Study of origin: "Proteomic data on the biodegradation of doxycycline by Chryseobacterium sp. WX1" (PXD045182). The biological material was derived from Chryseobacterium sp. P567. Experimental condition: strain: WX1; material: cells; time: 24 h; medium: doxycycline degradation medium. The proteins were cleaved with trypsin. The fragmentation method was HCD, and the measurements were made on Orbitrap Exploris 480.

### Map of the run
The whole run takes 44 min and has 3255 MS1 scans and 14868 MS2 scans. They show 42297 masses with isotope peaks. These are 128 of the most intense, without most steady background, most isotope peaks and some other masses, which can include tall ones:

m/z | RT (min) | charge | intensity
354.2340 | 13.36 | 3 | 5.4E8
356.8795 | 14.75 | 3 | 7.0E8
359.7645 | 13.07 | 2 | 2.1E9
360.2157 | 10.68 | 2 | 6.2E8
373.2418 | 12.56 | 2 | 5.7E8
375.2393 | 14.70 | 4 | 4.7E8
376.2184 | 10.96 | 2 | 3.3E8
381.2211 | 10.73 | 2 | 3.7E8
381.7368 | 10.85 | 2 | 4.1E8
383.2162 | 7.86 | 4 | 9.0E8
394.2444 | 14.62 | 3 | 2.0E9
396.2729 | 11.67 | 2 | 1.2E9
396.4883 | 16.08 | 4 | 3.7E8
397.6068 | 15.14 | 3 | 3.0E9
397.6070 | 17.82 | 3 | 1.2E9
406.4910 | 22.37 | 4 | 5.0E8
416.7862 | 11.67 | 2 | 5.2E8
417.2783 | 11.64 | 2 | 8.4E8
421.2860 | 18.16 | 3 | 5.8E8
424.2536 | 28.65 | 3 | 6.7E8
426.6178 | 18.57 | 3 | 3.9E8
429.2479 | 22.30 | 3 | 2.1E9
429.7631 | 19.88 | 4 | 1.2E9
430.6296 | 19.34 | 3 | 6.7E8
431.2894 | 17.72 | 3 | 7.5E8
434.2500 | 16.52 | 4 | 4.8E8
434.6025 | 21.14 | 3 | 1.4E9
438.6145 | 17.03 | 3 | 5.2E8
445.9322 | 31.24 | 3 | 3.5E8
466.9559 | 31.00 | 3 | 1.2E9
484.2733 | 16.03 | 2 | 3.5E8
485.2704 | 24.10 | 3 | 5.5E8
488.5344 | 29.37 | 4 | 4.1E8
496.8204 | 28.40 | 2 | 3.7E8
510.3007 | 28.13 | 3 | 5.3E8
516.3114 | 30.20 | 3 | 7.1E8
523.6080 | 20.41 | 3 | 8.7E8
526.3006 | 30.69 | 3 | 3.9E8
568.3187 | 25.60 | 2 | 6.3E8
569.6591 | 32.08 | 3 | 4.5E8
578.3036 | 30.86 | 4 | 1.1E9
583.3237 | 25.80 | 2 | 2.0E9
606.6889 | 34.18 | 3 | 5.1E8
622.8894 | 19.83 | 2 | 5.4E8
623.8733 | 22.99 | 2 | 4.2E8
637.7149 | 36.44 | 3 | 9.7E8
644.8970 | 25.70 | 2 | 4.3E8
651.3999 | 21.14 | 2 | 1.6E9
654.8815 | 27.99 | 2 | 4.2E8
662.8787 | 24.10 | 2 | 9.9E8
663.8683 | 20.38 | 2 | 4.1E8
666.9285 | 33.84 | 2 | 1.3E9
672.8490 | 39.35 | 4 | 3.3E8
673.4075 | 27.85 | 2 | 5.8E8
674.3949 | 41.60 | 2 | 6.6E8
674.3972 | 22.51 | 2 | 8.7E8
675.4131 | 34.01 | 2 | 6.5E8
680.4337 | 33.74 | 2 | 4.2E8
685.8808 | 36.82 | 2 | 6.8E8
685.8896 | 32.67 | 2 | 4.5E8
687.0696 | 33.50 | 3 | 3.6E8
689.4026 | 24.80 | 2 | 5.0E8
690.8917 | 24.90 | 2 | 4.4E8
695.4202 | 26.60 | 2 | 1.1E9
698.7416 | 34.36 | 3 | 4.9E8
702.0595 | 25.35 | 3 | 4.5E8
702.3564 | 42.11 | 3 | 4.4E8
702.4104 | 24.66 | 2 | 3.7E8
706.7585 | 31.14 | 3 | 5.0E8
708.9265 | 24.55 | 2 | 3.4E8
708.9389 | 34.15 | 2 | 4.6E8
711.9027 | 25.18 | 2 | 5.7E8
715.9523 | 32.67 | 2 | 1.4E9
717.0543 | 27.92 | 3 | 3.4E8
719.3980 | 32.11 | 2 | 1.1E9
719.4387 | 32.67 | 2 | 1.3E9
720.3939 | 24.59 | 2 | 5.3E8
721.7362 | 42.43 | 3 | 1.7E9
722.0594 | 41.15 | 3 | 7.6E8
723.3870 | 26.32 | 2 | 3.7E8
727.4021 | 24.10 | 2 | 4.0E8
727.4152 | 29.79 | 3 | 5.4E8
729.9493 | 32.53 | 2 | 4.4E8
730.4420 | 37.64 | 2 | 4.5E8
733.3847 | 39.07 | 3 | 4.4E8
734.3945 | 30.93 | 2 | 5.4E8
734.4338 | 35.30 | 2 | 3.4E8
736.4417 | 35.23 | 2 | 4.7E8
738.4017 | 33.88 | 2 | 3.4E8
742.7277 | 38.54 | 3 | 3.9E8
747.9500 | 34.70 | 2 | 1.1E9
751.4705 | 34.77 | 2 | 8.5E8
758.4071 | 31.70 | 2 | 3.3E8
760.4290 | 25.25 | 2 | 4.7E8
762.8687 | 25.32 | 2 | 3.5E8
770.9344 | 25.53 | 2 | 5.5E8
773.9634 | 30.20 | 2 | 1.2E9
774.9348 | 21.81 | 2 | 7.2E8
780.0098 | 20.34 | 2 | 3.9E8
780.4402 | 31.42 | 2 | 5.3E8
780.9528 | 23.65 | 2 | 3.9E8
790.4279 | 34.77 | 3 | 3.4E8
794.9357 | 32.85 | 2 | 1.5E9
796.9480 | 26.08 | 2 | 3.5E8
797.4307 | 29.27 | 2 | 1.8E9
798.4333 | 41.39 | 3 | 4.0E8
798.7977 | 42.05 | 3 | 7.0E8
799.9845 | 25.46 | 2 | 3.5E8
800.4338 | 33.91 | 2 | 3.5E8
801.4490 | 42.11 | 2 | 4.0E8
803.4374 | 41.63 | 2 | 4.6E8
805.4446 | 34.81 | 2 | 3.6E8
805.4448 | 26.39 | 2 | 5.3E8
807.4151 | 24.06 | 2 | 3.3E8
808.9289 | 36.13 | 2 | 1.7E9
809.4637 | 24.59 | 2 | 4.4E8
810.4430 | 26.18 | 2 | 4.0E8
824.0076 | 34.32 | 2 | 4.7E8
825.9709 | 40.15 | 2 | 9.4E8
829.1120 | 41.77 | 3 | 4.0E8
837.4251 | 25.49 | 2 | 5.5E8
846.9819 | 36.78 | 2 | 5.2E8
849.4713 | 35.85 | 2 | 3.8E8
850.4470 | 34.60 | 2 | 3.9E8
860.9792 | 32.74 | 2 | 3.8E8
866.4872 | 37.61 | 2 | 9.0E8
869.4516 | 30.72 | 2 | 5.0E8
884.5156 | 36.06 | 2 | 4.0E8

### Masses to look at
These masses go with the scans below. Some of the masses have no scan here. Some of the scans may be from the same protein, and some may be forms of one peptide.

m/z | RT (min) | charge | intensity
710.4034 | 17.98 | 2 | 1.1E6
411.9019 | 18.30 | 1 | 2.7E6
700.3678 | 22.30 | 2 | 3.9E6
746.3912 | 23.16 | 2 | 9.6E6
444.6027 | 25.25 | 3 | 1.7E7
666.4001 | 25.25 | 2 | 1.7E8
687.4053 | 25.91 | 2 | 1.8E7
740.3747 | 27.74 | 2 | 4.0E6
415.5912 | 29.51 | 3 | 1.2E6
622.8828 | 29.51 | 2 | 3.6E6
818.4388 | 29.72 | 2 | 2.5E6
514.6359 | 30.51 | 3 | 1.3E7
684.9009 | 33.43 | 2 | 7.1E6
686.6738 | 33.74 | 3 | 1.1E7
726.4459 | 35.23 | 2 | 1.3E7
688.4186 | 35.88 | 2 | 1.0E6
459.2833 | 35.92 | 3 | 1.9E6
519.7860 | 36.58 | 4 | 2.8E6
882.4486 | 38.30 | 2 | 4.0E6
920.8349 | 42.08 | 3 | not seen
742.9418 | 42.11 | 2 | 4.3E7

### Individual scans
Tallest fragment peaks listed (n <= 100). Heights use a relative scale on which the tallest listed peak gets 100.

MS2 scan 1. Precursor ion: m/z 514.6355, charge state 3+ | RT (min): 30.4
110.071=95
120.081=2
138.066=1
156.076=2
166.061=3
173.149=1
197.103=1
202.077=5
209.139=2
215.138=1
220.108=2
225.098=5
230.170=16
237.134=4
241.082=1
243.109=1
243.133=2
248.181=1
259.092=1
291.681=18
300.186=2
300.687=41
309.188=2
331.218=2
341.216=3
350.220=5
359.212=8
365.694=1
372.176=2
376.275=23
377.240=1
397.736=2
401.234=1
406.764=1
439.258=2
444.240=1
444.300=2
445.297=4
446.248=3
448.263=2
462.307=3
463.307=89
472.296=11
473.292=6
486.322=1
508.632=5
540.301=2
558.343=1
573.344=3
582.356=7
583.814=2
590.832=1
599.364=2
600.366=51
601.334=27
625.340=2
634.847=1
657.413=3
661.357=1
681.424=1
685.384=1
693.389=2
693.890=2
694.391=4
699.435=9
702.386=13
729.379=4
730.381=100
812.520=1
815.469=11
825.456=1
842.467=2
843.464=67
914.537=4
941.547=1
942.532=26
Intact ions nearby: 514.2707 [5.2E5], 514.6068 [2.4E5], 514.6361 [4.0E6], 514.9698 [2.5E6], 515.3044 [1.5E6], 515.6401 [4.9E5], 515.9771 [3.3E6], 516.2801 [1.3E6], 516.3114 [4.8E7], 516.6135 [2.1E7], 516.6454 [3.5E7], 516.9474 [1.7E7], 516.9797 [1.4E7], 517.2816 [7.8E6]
Peak annotations:
730.381 b4
110.071 H immonium
463.307 y2
843.464 b5
600.366 y3
300.687 y3++
601.334 b3
942.532 b6
376.275 y1
291.681 y3-H2O++
230.170 tag ion
702.386 a4
472.296 b2
815.469 a5
699.435 y4
359.212 b1
582.356 y3-H2O
225.098 int(HS)
508.632 prec-H2O+++
350.220 y4++
914.537 a6
445.297 y2-H2O
237.134 int(VH)
341.216 y4-H2O++
573.344 a3
444.300 a2
331.218 a1
540.301 b7++
243.133 int(LE)
372.176 int(LEE)
583.814 b8++
209.139 int(VH-CO)
259.092 int(EE)
812.520 y5
197.103 int(HS-CO)
241.082 int(EE-H2O)
825.456 b5-H2O
681.424 y4-H2O
215.138 int(LE-CO)
406.764 y5++
Best match: [TMT6plex]-ELEELVHSK[TMT6plex] (confidence 99%)
Protein: DNA-directed RNA polymerase subunit alpha (rpoA, A0A411DNM4, Chryseobacterium indologenes)

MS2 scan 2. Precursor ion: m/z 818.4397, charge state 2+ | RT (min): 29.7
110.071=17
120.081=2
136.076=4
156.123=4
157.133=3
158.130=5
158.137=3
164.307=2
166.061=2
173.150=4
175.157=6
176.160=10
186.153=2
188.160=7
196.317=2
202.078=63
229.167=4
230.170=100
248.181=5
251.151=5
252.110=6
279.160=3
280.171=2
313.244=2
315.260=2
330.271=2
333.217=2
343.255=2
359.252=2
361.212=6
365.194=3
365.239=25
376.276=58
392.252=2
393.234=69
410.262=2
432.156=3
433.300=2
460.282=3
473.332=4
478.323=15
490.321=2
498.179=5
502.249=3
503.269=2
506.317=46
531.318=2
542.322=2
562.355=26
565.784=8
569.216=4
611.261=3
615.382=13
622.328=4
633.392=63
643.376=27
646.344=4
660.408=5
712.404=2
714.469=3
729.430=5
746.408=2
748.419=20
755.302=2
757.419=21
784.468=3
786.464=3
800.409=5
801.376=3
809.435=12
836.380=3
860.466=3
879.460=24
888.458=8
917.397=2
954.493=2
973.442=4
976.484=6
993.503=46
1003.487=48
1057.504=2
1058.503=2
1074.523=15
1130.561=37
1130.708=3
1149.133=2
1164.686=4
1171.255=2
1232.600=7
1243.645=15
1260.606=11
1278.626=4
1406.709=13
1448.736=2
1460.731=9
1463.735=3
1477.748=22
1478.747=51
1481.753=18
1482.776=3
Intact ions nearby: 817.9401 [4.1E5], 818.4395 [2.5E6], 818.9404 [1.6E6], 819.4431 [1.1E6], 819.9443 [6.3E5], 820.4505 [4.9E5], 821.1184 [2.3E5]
Peak annotations:
230.170 tag ion
393.234 b1
633.392 y3
376.276 y1
1003.487 b6
993.503 y6
506.317 b2
1130.561 y7
643.376 b3
562.355 y2
365.239 a1
879.460 y5
757.419 b4
748.419 y4
110.071 H immonium
1243.645 y8
478.323 a2
1074.523 b7
615.382 a3
809.435 prec-H2O++
1260.606 b8
888.458 b5
565.784 y7++
1232.600 a8
976.484 y6-NH3
252.110 int(HN)
729.430 a4
251.151 int(LH)
498.179 int(HNMD)
622.328 y8++
136.076 Y immonium
860.466 a5
365.194 int(LHN)
432.156 int(NMDA)
502.249 b6++
359.252 y1-NH3
1058.503 b7-NH3 isotope
1057.504 b7-NH3
Best match: [TMT6plex]-YLHNMDAWK[TMT6plex] (confidence 65%); [TMT6plex]-YIHNMDAWK[TMT6plex] (confidence 35%)
Leucine and isoleucine cannot be told apart here.
Protein: Dyp-type peroxidase (EU348_13555, A0A411DP59, Chryseobacterium indologenes)

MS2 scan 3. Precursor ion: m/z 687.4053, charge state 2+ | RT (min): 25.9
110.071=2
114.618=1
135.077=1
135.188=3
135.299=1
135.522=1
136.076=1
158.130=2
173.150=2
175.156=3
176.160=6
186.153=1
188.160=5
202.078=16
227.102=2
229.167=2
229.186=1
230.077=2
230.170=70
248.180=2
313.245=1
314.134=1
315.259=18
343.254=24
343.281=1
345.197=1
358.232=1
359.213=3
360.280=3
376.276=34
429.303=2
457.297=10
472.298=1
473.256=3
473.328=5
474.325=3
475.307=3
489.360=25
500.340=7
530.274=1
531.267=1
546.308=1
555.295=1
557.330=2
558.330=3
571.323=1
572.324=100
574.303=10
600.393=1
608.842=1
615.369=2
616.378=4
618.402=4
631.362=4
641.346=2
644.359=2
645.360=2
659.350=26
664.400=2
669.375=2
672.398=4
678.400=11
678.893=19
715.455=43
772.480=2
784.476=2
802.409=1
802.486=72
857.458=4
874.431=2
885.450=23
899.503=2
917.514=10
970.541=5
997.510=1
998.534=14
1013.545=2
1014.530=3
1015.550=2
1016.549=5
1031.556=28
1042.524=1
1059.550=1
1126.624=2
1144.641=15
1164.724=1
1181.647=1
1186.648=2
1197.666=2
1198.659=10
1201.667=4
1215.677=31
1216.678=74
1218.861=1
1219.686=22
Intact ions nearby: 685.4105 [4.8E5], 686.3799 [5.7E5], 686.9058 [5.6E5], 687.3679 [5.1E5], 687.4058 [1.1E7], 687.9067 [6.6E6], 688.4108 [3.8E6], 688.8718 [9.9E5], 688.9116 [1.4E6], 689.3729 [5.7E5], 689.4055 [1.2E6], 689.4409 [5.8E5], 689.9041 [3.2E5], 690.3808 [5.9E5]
Peak annotations:
572.324 b3
802.486 y5
230.170 tag ion
715.455 y4
376.276 y1
1031.556 y7
659.350 b4
489.360 y2
343.254 b1
885.450 b6
678.893 prec-NH3++
315.259 a1
998.534 b7
678.400 prec-H2O++
457.297 b2
917.514 y6
970.541 a7
857.458 a6
618.402 y3
631.362 a4
1014.530 y7-NH3
429.303 a2
784.476 y5-H2O
899.503 y6-H2O
641.346 b4-H2O
227.102 int(PE)
1013.545 y7-H2O
230.077 int(ND)
314.134 int(SPE)
555.295 b3-NH3
600.393 y3-H2O
358.232 y4++
Best match: [TMT6plex]-LNDSPELK[TMT6plex] (confidence 99%)
Protein: Dyp-type peroxidase (EU348_13555, A0A411DP59, Chryseobacterium indologenes)

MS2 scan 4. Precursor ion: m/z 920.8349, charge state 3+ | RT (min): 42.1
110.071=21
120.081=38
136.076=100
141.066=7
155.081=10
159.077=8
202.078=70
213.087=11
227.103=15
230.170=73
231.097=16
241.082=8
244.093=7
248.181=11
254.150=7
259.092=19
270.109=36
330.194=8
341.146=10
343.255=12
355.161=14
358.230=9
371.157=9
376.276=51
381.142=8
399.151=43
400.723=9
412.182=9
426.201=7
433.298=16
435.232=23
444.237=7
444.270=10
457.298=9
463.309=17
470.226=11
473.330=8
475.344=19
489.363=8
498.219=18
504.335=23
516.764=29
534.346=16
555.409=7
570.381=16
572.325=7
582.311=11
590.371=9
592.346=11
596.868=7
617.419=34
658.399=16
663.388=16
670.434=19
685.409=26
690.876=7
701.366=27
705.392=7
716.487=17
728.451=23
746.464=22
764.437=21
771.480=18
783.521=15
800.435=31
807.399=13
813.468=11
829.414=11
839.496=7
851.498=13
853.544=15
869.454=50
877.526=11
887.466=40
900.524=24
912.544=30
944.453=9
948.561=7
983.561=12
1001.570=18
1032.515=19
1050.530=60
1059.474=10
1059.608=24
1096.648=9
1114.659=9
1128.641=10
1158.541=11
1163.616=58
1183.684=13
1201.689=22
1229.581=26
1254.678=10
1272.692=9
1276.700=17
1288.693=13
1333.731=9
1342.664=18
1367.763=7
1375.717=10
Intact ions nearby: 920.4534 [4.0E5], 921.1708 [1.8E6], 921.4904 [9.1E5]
Peak annotations:
230.170 tag ion
376.276 y1
764.437 y5
670.434 b4
463.309 y2
663.388 y4
534.346 y3
783.521 b5
1288.693 y10
343.255 b1
877.526 y6
1375.717 y11
1254.678 b10-H2O
1128.641 b8
1272.692 b10
948.561 y7
555.409 b3
1367.763 b11-H2O
Best match: [TMT6plex]-LVLDIETDGSISPQN[Deamidated]ALTEASK[TMT6plex] (confidence 70%); [TMT6plex]-LVLDIETDGSISPQ[Deamidated]NALTEASK[TMT6plex] (confidence 20%)
Protein: DNA-directed RNA polymerase subunit alpha (rpoA, A0A411DNM4, Chryseobacterium indologenes)

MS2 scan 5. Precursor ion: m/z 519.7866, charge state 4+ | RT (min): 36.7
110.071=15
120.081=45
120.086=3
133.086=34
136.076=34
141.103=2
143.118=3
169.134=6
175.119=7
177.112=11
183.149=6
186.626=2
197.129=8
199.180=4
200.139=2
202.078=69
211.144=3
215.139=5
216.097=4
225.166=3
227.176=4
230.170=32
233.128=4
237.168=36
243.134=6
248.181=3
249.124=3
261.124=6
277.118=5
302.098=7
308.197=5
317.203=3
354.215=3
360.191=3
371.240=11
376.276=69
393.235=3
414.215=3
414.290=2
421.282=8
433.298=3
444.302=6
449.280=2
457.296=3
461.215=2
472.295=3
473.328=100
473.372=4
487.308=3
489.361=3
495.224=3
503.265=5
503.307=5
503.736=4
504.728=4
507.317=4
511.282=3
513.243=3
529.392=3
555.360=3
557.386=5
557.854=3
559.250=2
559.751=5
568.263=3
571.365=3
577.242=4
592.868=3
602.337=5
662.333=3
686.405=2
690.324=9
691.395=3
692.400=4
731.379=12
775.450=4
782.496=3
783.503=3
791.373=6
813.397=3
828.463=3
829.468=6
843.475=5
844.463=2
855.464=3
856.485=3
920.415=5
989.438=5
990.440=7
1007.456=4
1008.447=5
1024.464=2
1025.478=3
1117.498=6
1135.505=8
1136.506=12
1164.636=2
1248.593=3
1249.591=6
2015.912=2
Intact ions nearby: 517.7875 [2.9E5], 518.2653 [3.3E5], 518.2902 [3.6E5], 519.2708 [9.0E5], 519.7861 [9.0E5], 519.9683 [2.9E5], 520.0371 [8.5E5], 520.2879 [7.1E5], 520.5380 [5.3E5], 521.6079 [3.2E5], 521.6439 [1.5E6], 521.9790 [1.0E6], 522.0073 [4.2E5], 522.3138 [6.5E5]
Peak annotations:
473.328 y2
376.276 y1
120.081 F immonium
237.168 y2++
136.076 Y immonium
230.170 tag ion
110.071 H immonium
690.324 b5
1135.505 b9
197.129 int(IT-H2O)
990.440 b8-H2O isotope
1117.498 b9-H2O
243.134 int(LE)
183.149 int(IP-CO)
791.373 b6
989.438 b8-H2O
920.415 b7
215.139 int(IT)
277.118 b2
1007.456 b8
577.242 b4
216.097 int(SQ)
199.180 int(LL-CO)
227.176 int(LL)
249.124 a2
495.224 b8-H2O++
211.144 int(IP)
568.263 b9++
662.333 a5
1248.593 b10
414.215 int(YHI)
559.250 b9-H2O++
Best match: FEYHITESQLLEIPK[TMT6plex] (confidence 99%)
Protein: Malate synthase (aceB, A0A411DK20, Chryseobacterium indologenes)

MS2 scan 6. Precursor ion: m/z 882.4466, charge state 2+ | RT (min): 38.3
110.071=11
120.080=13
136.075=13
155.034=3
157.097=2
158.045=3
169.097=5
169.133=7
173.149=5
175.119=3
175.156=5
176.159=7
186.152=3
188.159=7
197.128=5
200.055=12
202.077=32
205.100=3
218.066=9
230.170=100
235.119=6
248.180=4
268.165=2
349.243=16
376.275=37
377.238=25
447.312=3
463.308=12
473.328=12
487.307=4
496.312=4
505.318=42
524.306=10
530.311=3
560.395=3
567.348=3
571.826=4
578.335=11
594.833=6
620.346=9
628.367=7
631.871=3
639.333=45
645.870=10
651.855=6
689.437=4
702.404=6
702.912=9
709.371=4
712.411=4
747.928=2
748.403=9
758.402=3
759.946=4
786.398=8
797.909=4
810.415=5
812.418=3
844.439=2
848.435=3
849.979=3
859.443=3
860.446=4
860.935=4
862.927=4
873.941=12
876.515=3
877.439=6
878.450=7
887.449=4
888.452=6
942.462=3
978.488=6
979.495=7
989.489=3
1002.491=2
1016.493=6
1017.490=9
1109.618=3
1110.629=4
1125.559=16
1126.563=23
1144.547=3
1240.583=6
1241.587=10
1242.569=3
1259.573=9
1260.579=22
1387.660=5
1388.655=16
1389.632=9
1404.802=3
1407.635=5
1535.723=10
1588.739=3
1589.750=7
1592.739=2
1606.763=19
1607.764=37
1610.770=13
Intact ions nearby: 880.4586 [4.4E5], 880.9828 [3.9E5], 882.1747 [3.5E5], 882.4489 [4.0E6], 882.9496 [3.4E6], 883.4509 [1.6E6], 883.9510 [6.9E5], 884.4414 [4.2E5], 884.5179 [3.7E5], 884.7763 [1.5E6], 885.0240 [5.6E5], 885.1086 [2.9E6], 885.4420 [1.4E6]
Peak annotations:
230.170 tag ion
639.333 b3
505.318 y2
376.275 y1
377.238 b1
349.243 a1
1125.559 y7
120.080 F immonium
873.941 prec-NH3++
524.306 b2
1259.573 b8
748.403 y4
620.346 y3
786.398 b4
979.495 y6 isotope
978.488 y6
1016.493 b6
1240.583 y8
877.439 y5
1387.660 y9
496.312 a2
887.449 b5
487.307 y2-H2O
1144.547 b7
859.443 y5-H2O
758.402 a4
Best match: [TMT6plex]-FFDFTEQDEK[TMT6plex] (confidence 99%)
Protein: Uncharacterized protein (EU348_07635, A0A411DL13, Chryseobacterium indologenes)

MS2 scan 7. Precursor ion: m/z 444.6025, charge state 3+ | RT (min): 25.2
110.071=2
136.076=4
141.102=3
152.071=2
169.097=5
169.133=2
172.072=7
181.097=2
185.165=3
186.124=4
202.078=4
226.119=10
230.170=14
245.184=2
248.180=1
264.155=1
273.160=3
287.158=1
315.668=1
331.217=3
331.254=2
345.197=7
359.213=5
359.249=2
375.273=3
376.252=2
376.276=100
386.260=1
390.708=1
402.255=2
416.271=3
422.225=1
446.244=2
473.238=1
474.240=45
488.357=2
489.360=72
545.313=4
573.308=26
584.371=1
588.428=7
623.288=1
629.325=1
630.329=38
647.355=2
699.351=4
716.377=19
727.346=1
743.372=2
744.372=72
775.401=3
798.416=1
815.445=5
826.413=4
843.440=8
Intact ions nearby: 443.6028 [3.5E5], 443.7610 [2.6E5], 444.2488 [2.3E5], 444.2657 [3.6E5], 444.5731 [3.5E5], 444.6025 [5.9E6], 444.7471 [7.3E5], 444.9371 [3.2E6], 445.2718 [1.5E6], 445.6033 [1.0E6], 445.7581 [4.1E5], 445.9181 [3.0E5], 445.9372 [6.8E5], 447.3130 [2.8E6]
Peak annotations:
376.276 y1
489.360 y2
744.372 b5
474.240 b2
630.329 b4
573.308 b3
716.377 a5
230.170 tag ion
843.440 b6
172.072 int(GN)
588.428 y3
815.445 a6
359.213 b1
826.413 b6-NH3
545.313 a3
331.217 a1
446.244 a2
359.249 y1-NH3
245.184 y2++
727.346 b5-NH3
Best match: [TMT6plex]-EDVGNVIK[TMT6plex] (confidence 99%)
Protein: M42 family peptidase (EU348_21195, A0A411DT69, Chryseobacterium indologenes)

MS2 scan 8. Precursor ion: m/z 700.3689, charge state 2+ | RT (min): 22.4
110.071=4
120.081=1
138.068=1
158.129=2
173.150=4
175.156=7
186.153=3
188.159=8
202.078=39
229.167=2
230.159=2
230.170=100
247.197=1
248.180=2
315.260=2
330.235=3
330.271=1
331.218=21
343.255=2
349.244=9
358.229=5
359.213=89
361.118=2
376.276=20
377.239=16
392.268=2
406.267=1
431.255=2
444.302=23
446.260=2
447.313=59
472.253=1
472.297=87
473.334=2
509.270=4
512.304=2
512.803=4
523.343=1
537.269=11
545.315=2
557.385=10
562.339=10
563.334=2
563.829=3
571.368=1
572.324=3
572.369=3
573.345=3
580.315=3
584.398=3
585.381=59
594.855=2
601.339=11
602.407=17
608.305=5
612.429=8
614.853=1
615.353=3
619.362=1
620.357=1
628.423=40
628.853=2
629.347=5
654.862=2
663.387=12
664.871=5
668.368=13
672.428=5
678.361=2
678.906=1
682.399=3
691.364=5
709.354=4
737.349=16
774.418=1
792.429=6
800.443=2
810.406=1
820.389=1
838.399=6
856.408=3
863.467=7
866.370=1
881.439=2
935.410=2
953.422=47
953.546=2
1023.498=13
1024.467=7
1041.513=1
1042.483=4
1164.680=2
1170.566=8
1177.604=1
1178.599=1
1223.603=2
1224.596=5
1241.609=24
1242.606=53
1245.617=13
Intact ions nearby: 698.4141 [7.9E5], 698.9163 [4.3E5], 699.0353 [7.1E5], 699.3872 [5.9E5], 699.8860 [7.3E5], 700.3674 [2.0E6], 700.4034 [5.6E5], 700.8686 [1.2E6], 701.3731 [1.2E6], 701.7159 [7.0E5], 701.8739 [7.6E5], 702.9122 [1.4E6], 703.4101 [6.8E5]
Peak annotations:
230.170 tag ion
447.313 y2
953.422 b6
376.276 y1
737.349 b4
377.239 b1
1023.498 y7
663.387 y4
537.269 b2
562.339 y3
349.244 a1
863.467 y6
1024.467 b7
838.399 b5
792.429 y5
691.364 prec-H2O++
608.305 b3
709.354 a4
509.270 a2
580.315 a3
545.315 y3-NH3
935.410 b6-H2O
361.118 int(C[Carbamidomethyl]AE)
774.418 y5-H2O
810.406 a5
120.081 F immonium
820.389 b5-H2O
Best match: [TMT6plex]-FC[Carbamidomethyl]AETN[Deamidated]AK[TMT6plex] (confidence 99%)
Protein: UPF0246 protein EU348_10470 (yaaA, A0A411DML3, Chryseobacterium indologenes)

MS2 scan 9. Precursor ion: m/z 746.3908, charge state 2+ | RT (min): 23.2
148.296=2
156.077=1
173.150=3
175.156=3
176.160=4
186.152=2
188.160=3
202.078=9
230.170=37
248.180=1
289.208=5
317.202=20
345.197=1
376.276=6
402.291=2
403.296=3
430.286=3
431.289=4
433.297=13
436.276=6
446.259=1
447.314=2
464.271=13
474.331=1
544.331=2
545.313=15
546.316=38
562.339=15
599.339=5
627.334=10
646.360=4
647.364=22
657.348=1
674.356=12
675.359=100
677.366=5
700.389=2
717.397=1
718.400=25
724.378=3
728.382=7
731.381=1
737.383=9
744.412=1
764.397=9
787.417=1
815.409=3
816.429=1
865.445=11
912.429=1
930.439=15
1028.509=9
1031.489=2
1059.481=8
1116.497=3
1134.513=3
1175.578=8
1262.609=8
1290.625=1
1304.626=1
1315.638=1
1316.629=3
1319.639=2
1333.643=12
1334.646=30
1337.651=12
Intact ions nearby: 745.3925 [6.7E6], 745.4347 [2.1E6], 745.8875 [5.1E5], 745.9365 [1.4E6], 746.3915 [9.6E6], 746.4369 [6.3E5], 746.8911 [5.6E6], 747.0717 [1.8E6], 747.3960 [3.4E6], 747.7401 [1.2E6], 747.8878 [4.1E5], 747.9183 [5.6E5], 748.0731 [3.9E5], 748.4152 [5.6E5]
Peak annotations:
230.170 tag ion
317.202 b1
930.439 b6
562.339 y3
545.313 y3-NH3
433.297 y2
464.271 b2
865.445 y6
627.334 b3
1028.509 y7
737.383 prec-H2O++
764.397 y5
1175.578 y8
1059.481 b7
728.382 b4
436.276 a2
376.276 y1
599.339 a3
677.366 y4
289.208 a1
815.409 b5
1116.497 b8
544.331 y3-H2O
700.389 a4
1031.489 a7
912.429 b6-H2O
446.259 b2-H2O
787.417 a5
Best match: [TMT6plex]-SFYTSDEGK[TMT6plex] (confidence 99%)
Protein: Crp/Fnr family transcriptional regulator (EU348_03310, A0A411DIR4, Chryseobacterium indologenes)

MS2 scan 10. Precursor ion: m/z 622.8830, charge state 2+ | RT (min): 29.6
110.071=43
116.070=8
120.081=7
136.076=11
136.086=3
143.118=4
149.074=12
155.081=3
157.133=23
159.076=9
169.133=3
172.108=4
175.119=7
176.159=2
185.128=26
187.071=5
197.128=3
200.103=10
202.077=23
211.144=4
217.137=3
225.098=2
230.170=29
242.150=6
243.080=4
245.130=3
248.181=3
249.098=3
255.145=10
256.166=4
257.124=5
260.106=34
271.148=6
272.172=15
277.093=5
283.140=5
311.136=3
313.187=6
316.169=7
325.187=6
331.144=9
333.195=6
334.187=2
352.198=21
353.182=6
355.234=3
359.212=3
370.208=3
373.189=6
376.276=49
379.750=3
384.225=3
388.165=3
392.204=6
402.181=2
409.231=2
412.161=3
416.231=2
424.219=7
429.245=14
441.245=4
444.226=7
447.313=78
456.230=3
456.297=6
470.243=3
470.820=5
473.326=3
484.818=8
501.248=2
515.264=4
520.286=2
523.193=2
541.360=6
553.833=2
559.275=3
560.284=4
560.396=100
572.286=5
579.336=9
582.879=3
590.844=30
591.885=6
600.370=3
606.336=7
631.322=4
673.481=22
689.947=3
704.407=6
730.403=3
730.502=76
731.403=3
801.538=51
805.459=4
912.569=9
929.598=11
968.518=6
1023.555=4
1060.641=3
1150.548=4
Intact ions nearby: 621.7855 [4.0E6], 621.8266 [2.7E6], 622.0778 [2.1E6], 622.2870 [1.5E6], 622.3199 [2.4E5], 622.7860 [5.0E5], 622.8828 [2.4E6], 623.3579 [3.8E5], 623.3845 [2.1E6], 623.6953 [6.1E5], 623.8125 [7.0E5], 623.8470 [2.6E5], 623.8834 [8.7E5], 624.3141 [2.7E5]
Peak annotations:
560.396 y3
447.313 y2
730.502 y5
801.538 y6
376.276 y1
260.106 int(MQ)
230.170 tag ion
185.128 b2
157.133 a2
673.481 y4
929.598 y7
200.103 int(QA)
912.569 y7-NH3
331.144 int(MQA)
316.169 b3
444.226 b4
242.150 int(AGI)
373.189 int(LMQ)
572.286 b6
257.124 int(QAG)
515.264 b5
172.108 int(QA-CO)
370.208 int(QAGI)
388.165 int(MQAG)
217.137 int(LM-CO)
1060.641 y8
355.234 int(AGII)
245.130 int(LM)
416.231 a4
Best match: ALMQAGIIAK[TMT6plex] (confidence 99%)
Protein: Gliding motility lipoprotein GldJ (gldJ, A0A411DIU1, Chryseobacterium indologenes)

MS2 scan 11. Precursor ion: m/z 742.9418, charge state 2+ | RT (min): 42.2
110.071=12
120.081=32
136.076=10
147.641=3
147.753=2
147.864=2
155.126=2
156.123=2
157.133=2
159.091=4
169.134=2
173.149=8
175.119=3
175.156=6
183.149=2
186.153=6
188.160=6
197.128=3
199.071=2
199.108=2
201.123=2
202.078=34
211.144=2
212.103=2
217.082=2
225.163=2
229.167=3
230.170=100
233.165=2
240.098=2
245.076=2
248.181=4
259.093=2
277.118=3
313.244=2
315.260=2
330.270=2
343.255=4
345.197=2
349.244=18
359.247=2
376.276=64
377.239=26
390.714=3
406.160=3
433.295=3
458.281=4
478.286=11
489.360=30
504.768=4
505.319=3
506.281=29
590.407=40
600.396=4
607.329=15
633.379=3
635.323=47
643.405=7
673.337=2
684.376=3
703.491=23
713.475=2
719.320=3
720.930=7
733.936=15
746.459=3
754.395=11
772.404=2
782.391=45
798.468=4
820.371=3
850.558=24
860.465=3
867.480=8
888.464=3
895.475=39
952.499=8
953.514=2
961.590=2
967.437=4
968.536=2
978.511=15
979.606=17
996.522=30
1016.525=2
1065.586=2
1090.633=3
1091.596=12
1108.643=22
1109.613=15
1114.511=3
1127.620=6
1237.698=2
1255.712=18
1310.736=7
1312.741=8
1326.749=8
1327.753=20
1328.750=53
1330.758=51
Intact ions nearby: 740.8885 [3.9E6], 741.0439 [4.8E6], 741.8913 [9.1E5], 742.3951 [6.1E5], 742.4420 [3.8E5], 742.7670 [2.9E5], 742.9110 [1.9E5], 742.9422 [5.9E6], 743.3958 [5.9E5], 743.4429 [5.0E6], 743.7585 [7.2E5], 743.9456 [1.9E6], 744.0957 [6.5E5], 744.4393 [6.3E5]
Peak annotations:
230.170 tag ion
376.276 y1
635.323 b3
782.391 b4
590.407 y3
895.475 b5
120.081 F immonium
489.360 y2
996.522 b6
506.281 b2
377.239 b1
850.558 y5
703.491 y4
1108.643 y7
349.244 a1
979.606 y6
733.936 prec-H2O++
1109.613 b7
978.511 b6-H2O
607.329 a3
1091.596 b7-H2O
754.395 a4
478.286 a2
867.480 a5
1090.633 y7-H2O
277.118 int(EF)
406.160 int(EEF)
961.590 y6-H2O
259.093 int(EE)
359.247 y1-NH3
Best match: [TMT6plex]-FEEFLTLK[TMT6plex] (confidence 99%)
Protein: Malate synthase (aceB, A0A411DK20, Chryseobacterium indologenes)

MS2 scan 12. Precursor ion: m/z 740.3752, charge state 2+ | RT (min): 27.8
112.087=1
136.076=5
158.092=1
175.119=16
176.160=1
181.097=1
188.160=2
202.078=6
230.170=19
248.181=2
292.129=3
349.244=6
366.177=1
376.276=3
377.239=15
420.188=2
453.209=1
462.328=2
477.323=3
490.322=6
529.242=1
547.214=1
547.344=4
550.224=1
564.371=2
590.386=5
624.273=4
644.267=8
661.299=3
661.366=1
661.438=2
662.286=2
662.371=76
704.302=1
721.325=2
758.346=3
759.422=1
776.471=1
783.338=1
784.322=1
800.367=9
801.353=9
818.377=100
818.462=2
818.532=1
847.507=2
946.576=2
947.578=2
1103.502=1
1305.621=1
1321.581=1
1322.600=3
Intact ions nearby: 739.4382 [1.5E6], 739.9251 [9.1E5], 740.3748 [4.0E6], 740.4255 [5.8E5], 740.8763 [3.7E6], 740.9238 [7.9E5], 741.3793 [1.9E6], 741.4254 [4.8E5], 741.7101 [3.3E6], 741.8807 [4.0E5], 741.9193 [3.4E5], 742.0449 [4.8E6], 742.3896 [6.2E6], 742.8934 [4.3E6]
Peak annotations:
818.377 y7
662.371 b4
230.170 tag ion
175.119 y1
377.239 b1
800.367 y7-H2O
801.353 y7-NH3
644.267 int(PPGNYD)
490.322 b2
349.244 a1
136.076 Y immonium
547.344 b3
624.273 y5
721.325 y6
462.328 a2
547.214 int(PGNYD)
759.422 b5
366.177 int(PPGN)
550.224 y4-NH3
704.302 y6-NH3
1103.502 y10
529.242 int(PPGNY)
158.092 y1-NH3
453.209 y3
112.087 R-NH3 immonium
1305.621 b10
Best match: [TMT6plex]-FIGDPPGNYDR (confidence 99%)
Protein: Dyp-type peroxidase (EU348_13555, A0A411DP59, Chryseobacterium indologenes)

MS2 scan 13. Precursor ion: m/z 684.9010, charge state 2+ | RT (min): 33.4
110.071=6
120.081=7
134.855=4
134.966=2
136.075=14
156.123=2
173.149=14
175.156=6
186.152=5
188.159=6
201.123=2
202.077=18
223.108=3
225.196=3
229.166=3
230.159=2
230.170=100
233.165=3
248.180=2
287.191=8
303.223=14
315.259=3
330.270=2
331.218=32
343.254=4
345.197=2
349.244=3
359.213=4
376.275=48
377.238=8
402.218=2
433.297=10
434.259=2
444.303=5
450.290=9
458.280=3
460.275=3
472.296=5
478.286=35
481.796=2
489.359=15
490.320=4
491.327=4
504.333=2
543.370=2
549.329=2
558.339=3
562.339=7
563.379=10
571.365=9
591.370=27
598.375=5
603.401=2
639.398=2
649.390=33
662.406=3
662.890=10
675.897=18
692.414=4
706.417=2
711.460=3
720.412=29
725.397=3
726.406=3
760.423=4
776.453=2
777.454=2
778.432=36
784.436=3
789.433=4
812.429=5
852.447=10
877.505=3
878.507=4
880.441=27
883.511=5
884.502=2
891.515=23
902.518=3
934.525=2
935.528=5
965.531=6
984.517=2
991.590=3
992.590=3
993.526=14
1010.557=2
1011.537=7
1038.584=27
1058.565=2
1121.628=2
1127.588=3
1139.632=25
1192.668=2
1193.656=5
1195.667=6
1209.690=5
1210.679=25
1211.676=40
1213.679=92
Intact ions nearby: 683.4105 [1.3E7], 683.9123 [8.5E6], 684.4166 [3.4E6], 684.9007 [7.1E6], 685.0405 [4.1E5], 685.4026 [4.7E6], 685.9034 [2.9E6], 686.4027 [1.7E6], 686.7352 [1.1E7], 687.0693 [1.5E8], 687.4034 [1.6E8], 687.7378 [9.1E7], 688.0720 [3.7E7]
Peak annotations:
230.170 tag ion
376.275 y1
778.432 y4
478.286 b2
649.390 y3
331.218 b1
720.412 b4
1038.584 y6
880.441 b5
591.370 b3
891.515 y5
675.897 prec-H2O++
489.359 y2
993.526 b6
303.223 a1
563.379 a3
852.447 a5
450.290 a2
120.081 F immonium
965.531 a6
692.414 a4
760.423 y4-H2O
460.275 b2-H2O
Best match: [TMT6plex]-TFIEC[Carbamidomethyl]IK[TMT6plex] (confidence 99%)
Protein: Glycosyl hydrolase (AOB46_02560, A0A0N0ZXG6, Chryseobacterium indologenes)

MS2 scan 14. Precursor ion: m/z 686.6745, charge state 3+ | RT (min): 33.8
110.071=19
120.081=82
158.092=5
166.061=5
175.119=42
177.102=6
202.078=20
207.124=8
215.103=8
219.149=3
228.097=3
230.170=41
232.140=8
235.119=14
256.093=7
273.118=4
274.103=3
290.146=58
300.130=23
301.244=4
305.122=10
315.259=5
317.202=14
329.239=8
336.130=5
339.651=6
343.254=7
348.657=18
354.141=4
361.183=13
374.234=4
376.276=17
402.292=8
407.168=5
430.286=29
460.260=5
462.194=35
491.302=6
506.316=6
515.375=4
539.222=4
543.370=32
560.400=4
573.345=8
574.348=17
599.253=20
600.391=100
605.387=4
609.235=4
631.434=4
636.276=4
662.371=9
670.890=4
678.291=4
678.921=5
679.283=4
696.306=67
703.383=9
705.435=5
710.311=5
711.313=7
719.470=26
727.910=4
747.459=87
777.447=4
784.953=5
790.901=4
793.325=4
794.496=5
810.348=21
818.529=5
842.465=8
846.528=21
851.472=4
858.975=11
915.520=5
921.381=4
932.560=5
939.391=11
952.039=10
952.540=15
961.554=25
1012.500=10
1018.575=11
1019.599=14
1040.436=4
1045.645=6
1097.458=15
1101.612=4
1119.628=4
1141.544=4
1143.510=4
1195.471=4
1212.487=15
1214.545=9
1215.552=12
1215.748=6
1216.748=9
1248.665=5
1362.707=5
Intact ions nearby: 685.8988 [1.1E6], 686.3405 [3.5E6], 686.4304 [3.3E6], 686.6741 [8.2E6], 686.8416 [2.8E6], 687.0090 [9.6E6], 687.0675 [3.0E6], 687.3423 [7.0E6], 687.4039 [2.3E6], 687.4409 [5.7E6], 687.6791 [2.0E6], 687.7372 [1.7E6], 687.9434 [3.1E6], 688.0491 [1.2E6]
Peak annotations:
600.391 b4
747.459 b5
120.081 F immonium
696.306 y6
290.146 y2
175.119 y1
230.170 tag ion
462.194 y4
543.370 b3
430.286 b2
961.554 b7
300.130 y5++
846.528 b6
810.348 y7
599.253 y5
110.071 H immonium
348.657 y6++
1212.487 y11
1097.458 y10
317.202 b1
235.119 int(PH)
939.391 y8
1018.575 b8
402.292 a2
215.103 int(VD)
207.124 int(PH-CO)
256.093 int(DGT-H2O)
339.651 y6-H2O++
158.092 y1-NH3
1248.665 b10
1362.707 b11
407.168 int(PHGD)
818.529 a6
1101.612 b9-H2O
679.283 y6-NH3
273.118 y2-NH3
1040.436 y9
1119.628 b9
678.291 y6-H2O
921.381 y8-H2O
515.375 a3
793.325 y7-NH3
1195.471 y11-NH3
274.103 int(DGT)
Best match: [TMT6plex]-SILGFVDGTENPHGDDR (confidence 99%)
Protein: Dyp-type peroxidase (EU348_13555, A0A411DP59, Chryseobacterium indologenes)

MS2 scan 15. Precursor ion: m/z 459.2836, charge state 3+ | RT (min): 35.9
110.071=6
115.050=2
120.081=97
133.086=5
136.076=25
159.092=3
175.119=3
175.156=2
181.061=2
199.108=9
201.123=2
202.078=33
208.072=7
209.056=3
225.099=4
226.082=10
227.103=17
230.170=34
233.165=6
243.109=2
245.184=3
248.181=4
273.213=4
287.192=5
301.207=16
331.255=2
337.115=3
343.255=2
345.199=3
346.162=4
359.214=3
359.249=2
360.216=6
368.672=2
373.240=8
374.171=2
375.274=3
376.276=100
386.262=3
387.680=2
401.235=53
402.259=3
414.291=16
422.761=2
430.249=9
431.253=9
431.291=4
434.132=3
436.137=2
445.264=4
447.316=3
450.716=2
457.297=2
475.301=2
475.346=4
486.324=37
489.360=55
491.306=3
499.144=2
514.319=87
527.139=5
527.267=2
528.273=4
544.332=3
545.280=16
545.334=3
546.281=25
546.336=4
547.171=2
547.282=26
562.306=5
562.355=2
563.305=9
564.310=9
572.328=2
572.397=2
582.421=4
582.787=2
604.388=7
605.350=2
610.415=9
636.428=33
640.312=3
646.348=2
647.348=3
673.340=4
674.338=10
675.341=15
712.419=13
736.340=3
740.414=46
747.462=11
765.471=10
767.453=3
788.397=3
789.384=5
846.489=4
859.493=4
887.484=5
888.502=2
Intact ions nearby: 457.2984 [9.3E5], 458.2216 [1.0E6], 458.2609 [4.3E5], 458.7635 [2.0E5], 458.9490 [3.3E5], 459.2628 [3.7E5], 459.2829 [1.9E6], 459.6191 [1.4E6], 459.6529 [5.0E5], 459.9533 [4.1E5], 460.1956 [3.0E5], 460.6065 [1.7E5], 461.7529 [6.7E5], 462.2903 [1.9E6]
Peak annotations:
376.276 y1
120.081 F immonium
514.319 b3
489.360 y2
401.235 b2
740.414 b5
486.324 a3
230.170 tag ion
636.428 y3
227.103 int(PE)
712.419 a5
747.462 y4-H2O
765.471 y4
199.108 int(PE-CO)
373.240 a2
287.192 b1
887.484 b6
859.493 a6
545.334 y7++
245.184 y2++
422.761 y5-H2O++
374.171 int(PEF)
359.249 y1-NH3
Best match: [TMT6plex]-GNLPEFLK[TMT6plex] (confidence 99%)
Protein: Malate synthase (aceB, A0A411DK20, Chryseobacterium indologenes)

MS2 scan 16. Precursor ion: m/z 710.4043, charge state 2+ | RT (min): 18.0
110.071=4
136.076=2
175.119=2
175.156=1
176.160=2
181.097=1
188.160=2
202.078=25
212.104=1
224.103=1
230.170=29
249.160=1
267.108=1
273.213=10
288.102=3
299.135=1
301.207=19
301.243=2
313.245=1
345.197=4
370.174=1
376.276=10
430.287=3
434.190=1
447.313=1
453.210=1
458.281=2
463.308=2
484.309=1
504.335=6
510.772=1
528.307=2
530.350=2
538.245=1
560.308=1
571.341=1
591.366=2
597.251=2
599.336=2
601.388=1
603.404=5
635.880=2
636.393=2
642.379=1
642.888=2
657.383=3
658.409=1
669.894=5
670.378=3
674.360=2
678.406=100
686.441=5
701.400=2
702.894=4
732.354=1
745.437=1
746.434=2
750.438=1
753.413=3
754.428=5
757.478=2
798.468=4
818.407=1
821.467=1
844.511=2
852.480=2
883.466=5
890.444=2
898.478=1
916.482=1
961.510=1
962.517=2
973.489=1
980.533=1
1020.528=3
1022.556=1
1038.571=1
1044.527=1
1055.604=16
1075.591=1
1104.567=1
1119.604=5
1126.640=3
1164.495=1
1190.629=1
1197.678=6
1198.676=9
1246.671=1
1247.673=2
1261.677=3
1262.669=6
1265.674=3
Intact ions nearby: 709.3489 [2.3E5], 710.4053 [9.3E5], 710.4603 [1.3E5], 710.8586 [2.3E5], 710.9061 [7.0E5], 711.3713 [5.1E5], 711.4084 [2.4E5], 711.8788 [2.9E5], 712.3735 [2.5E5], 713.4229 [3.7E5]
Peak annotations:
678.406 prec-CH4SO++
230.170 tag ion
301.207 b1
1055.604 y8-CH4SO
376.276 y1
273.213 a1
504.335 y2
603.404 y3
1119.604 y8
686.441 y4-CH4SO
753.413 b6-CH4SO
670.378 b5
528.307 y8-CH4SO++
844.511 y6-CH4SO
757.478 y5-CH4SO
701.400 prec-H2O++
599.336 b4
852.480 b7-CH4SO
1044.527 b8
980.533 b8-CH4SO
642.379 a5
571.341 a4
750.438 y4
898.478 b7-H2O
560.308 y8++
916.482 b7
821.467 y5
1022.556 y7
484.309 a3
Best match: [TMT6plex]-APNSAM[Oxidation]VQK[TMT6plex] (confidence 85%)
Protein: Gliding motility lipoprotein GldJ (gldJ, A0A411DIU1, Chryseobacterium indologenes)

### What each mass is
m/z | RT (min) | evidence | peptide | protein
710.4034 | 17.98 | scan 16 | [TMT6plex]-APNSAM[Oxidation]VQK[TMT6plex] | gldJ
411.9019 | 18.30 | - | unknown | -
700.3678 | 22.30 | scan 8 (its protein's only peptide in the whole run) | [TMT6plex]-FC[Carbamidomethyl]AETN[Deamidated]AK[TMT6plex] | yaaA (rests on one peptide)
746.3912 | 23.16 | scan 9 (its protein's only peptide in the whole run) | [TMT6plex]-SFYTSDEGK[TMT6plex] | Crp/Fnr family transcriptional regulator (A0A411DIR4) (rests on one peptide)
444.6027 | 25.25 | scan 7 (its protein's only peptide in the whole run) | [TMT6plex]-EDVGNVIK[TMT6plex] | M42 family peptidase (A0A411DT69) (rests on one peptide)
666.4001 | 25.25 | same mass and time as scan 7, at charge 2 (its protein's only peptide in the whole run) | [TMT6plex]-EDVGNVIK[TMT6plex] | M42 family peptidase (A0A411DT69) (rests on one peptide)
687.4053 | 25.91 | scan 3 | [TMT6plex]-LNDSPELK[TMT6plex] | Dyp-type peroxidase (A0A411DP59)
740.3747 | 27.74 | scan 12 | [TMT6plex]-FIGDPPGNYDR | Dyp-type peroxidase (A0A411DP59)
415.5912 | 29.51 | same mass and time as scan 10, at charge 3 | ALMQAGIIAK[TMT6plex] | gldJ
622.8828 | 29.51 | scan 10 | ALMQAGIIAK[TMT6plex] | gldJ
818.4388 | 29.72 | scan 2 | [TMT6plex]-YLHNMDAWK[TMT6plex] (I or L uncertain) | Dyp-type peroxidase (A0A411DP59)
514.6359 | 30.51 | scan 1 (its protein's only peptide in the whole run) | [TMT6plex]-ELEELVHSK[TMT6plex] | rpoA (rests on one peptide)
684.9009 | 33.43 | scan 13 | [TMT6plex]-TFIEC[Carbamidomethyl]IK[TMT6plex] | Glycosyl hydrolase (A0A0N0ZXG6)
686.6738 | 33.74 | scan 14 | [TMT6plex]-SILGFVDGTENPHGDDR | Dyp-type peroxidase (A0A411DP59)
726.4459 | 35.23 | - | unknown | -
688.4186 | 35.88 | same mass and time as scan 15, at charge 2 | [TMT6plex]-GNLPEFLK[TMT6plex] | aceB
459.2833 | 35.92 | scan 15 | [TMT6plex]-GNLPEFLK[TMT6plex] | aceB
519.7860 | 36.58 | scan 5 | FEYHITESQLLEIPK[TMT6plex] | aceB
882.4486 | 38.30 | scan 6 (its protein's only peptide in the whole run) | [TMT6plex]-FFDFTEQDEK[TMT6plex] | Uncharacterized protein (A0A411DL13) (rests on one peptide)
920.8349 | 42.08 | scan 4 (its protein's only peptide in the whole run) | [TMT6plex]-LVLDIETDGSISPQN[Deamidated]ALTEASK[TMT6plex] (uncertain) | rpoA (rests on one peptide)
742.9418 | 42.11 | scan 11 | [TMT6plex]-FEEFLTLK[TMT6plex] | aceB

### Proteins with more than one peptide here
- Scans 1 and 4: 2 peptides of DNA-directed RNA polymerase subunit alpha (rpoA, A0A411DNM4, Chryseobacterium indologenes). These scans cover residues 198-219 and 306-314 of its 331 residues.
- Scans 2, 3, 12 and 14: 4 peptides of Dyp-type peroxidase (EU348_13555, A0A411DP59, Chryseobacterium indologenes). These scans cover residues 24-31, 144-160, 184-192 and 276-286 of its 312 residues.
- Scans 5, 11 and 15: 3 peptides of Malate synthase (aceB, A0A411DK20, Chryseobacterium indologenes). These scans cover residues 55-62, 388-402 and 512-519 of its 524 residues.
- Scans 10 and 16: 2 peptides of Gliding motility lipoprotein GldJ (gldJ, A0A411DIU1, Chryseobacterium indologenes). These scans cover residues 188-197 and 252-260 of its 533 residues.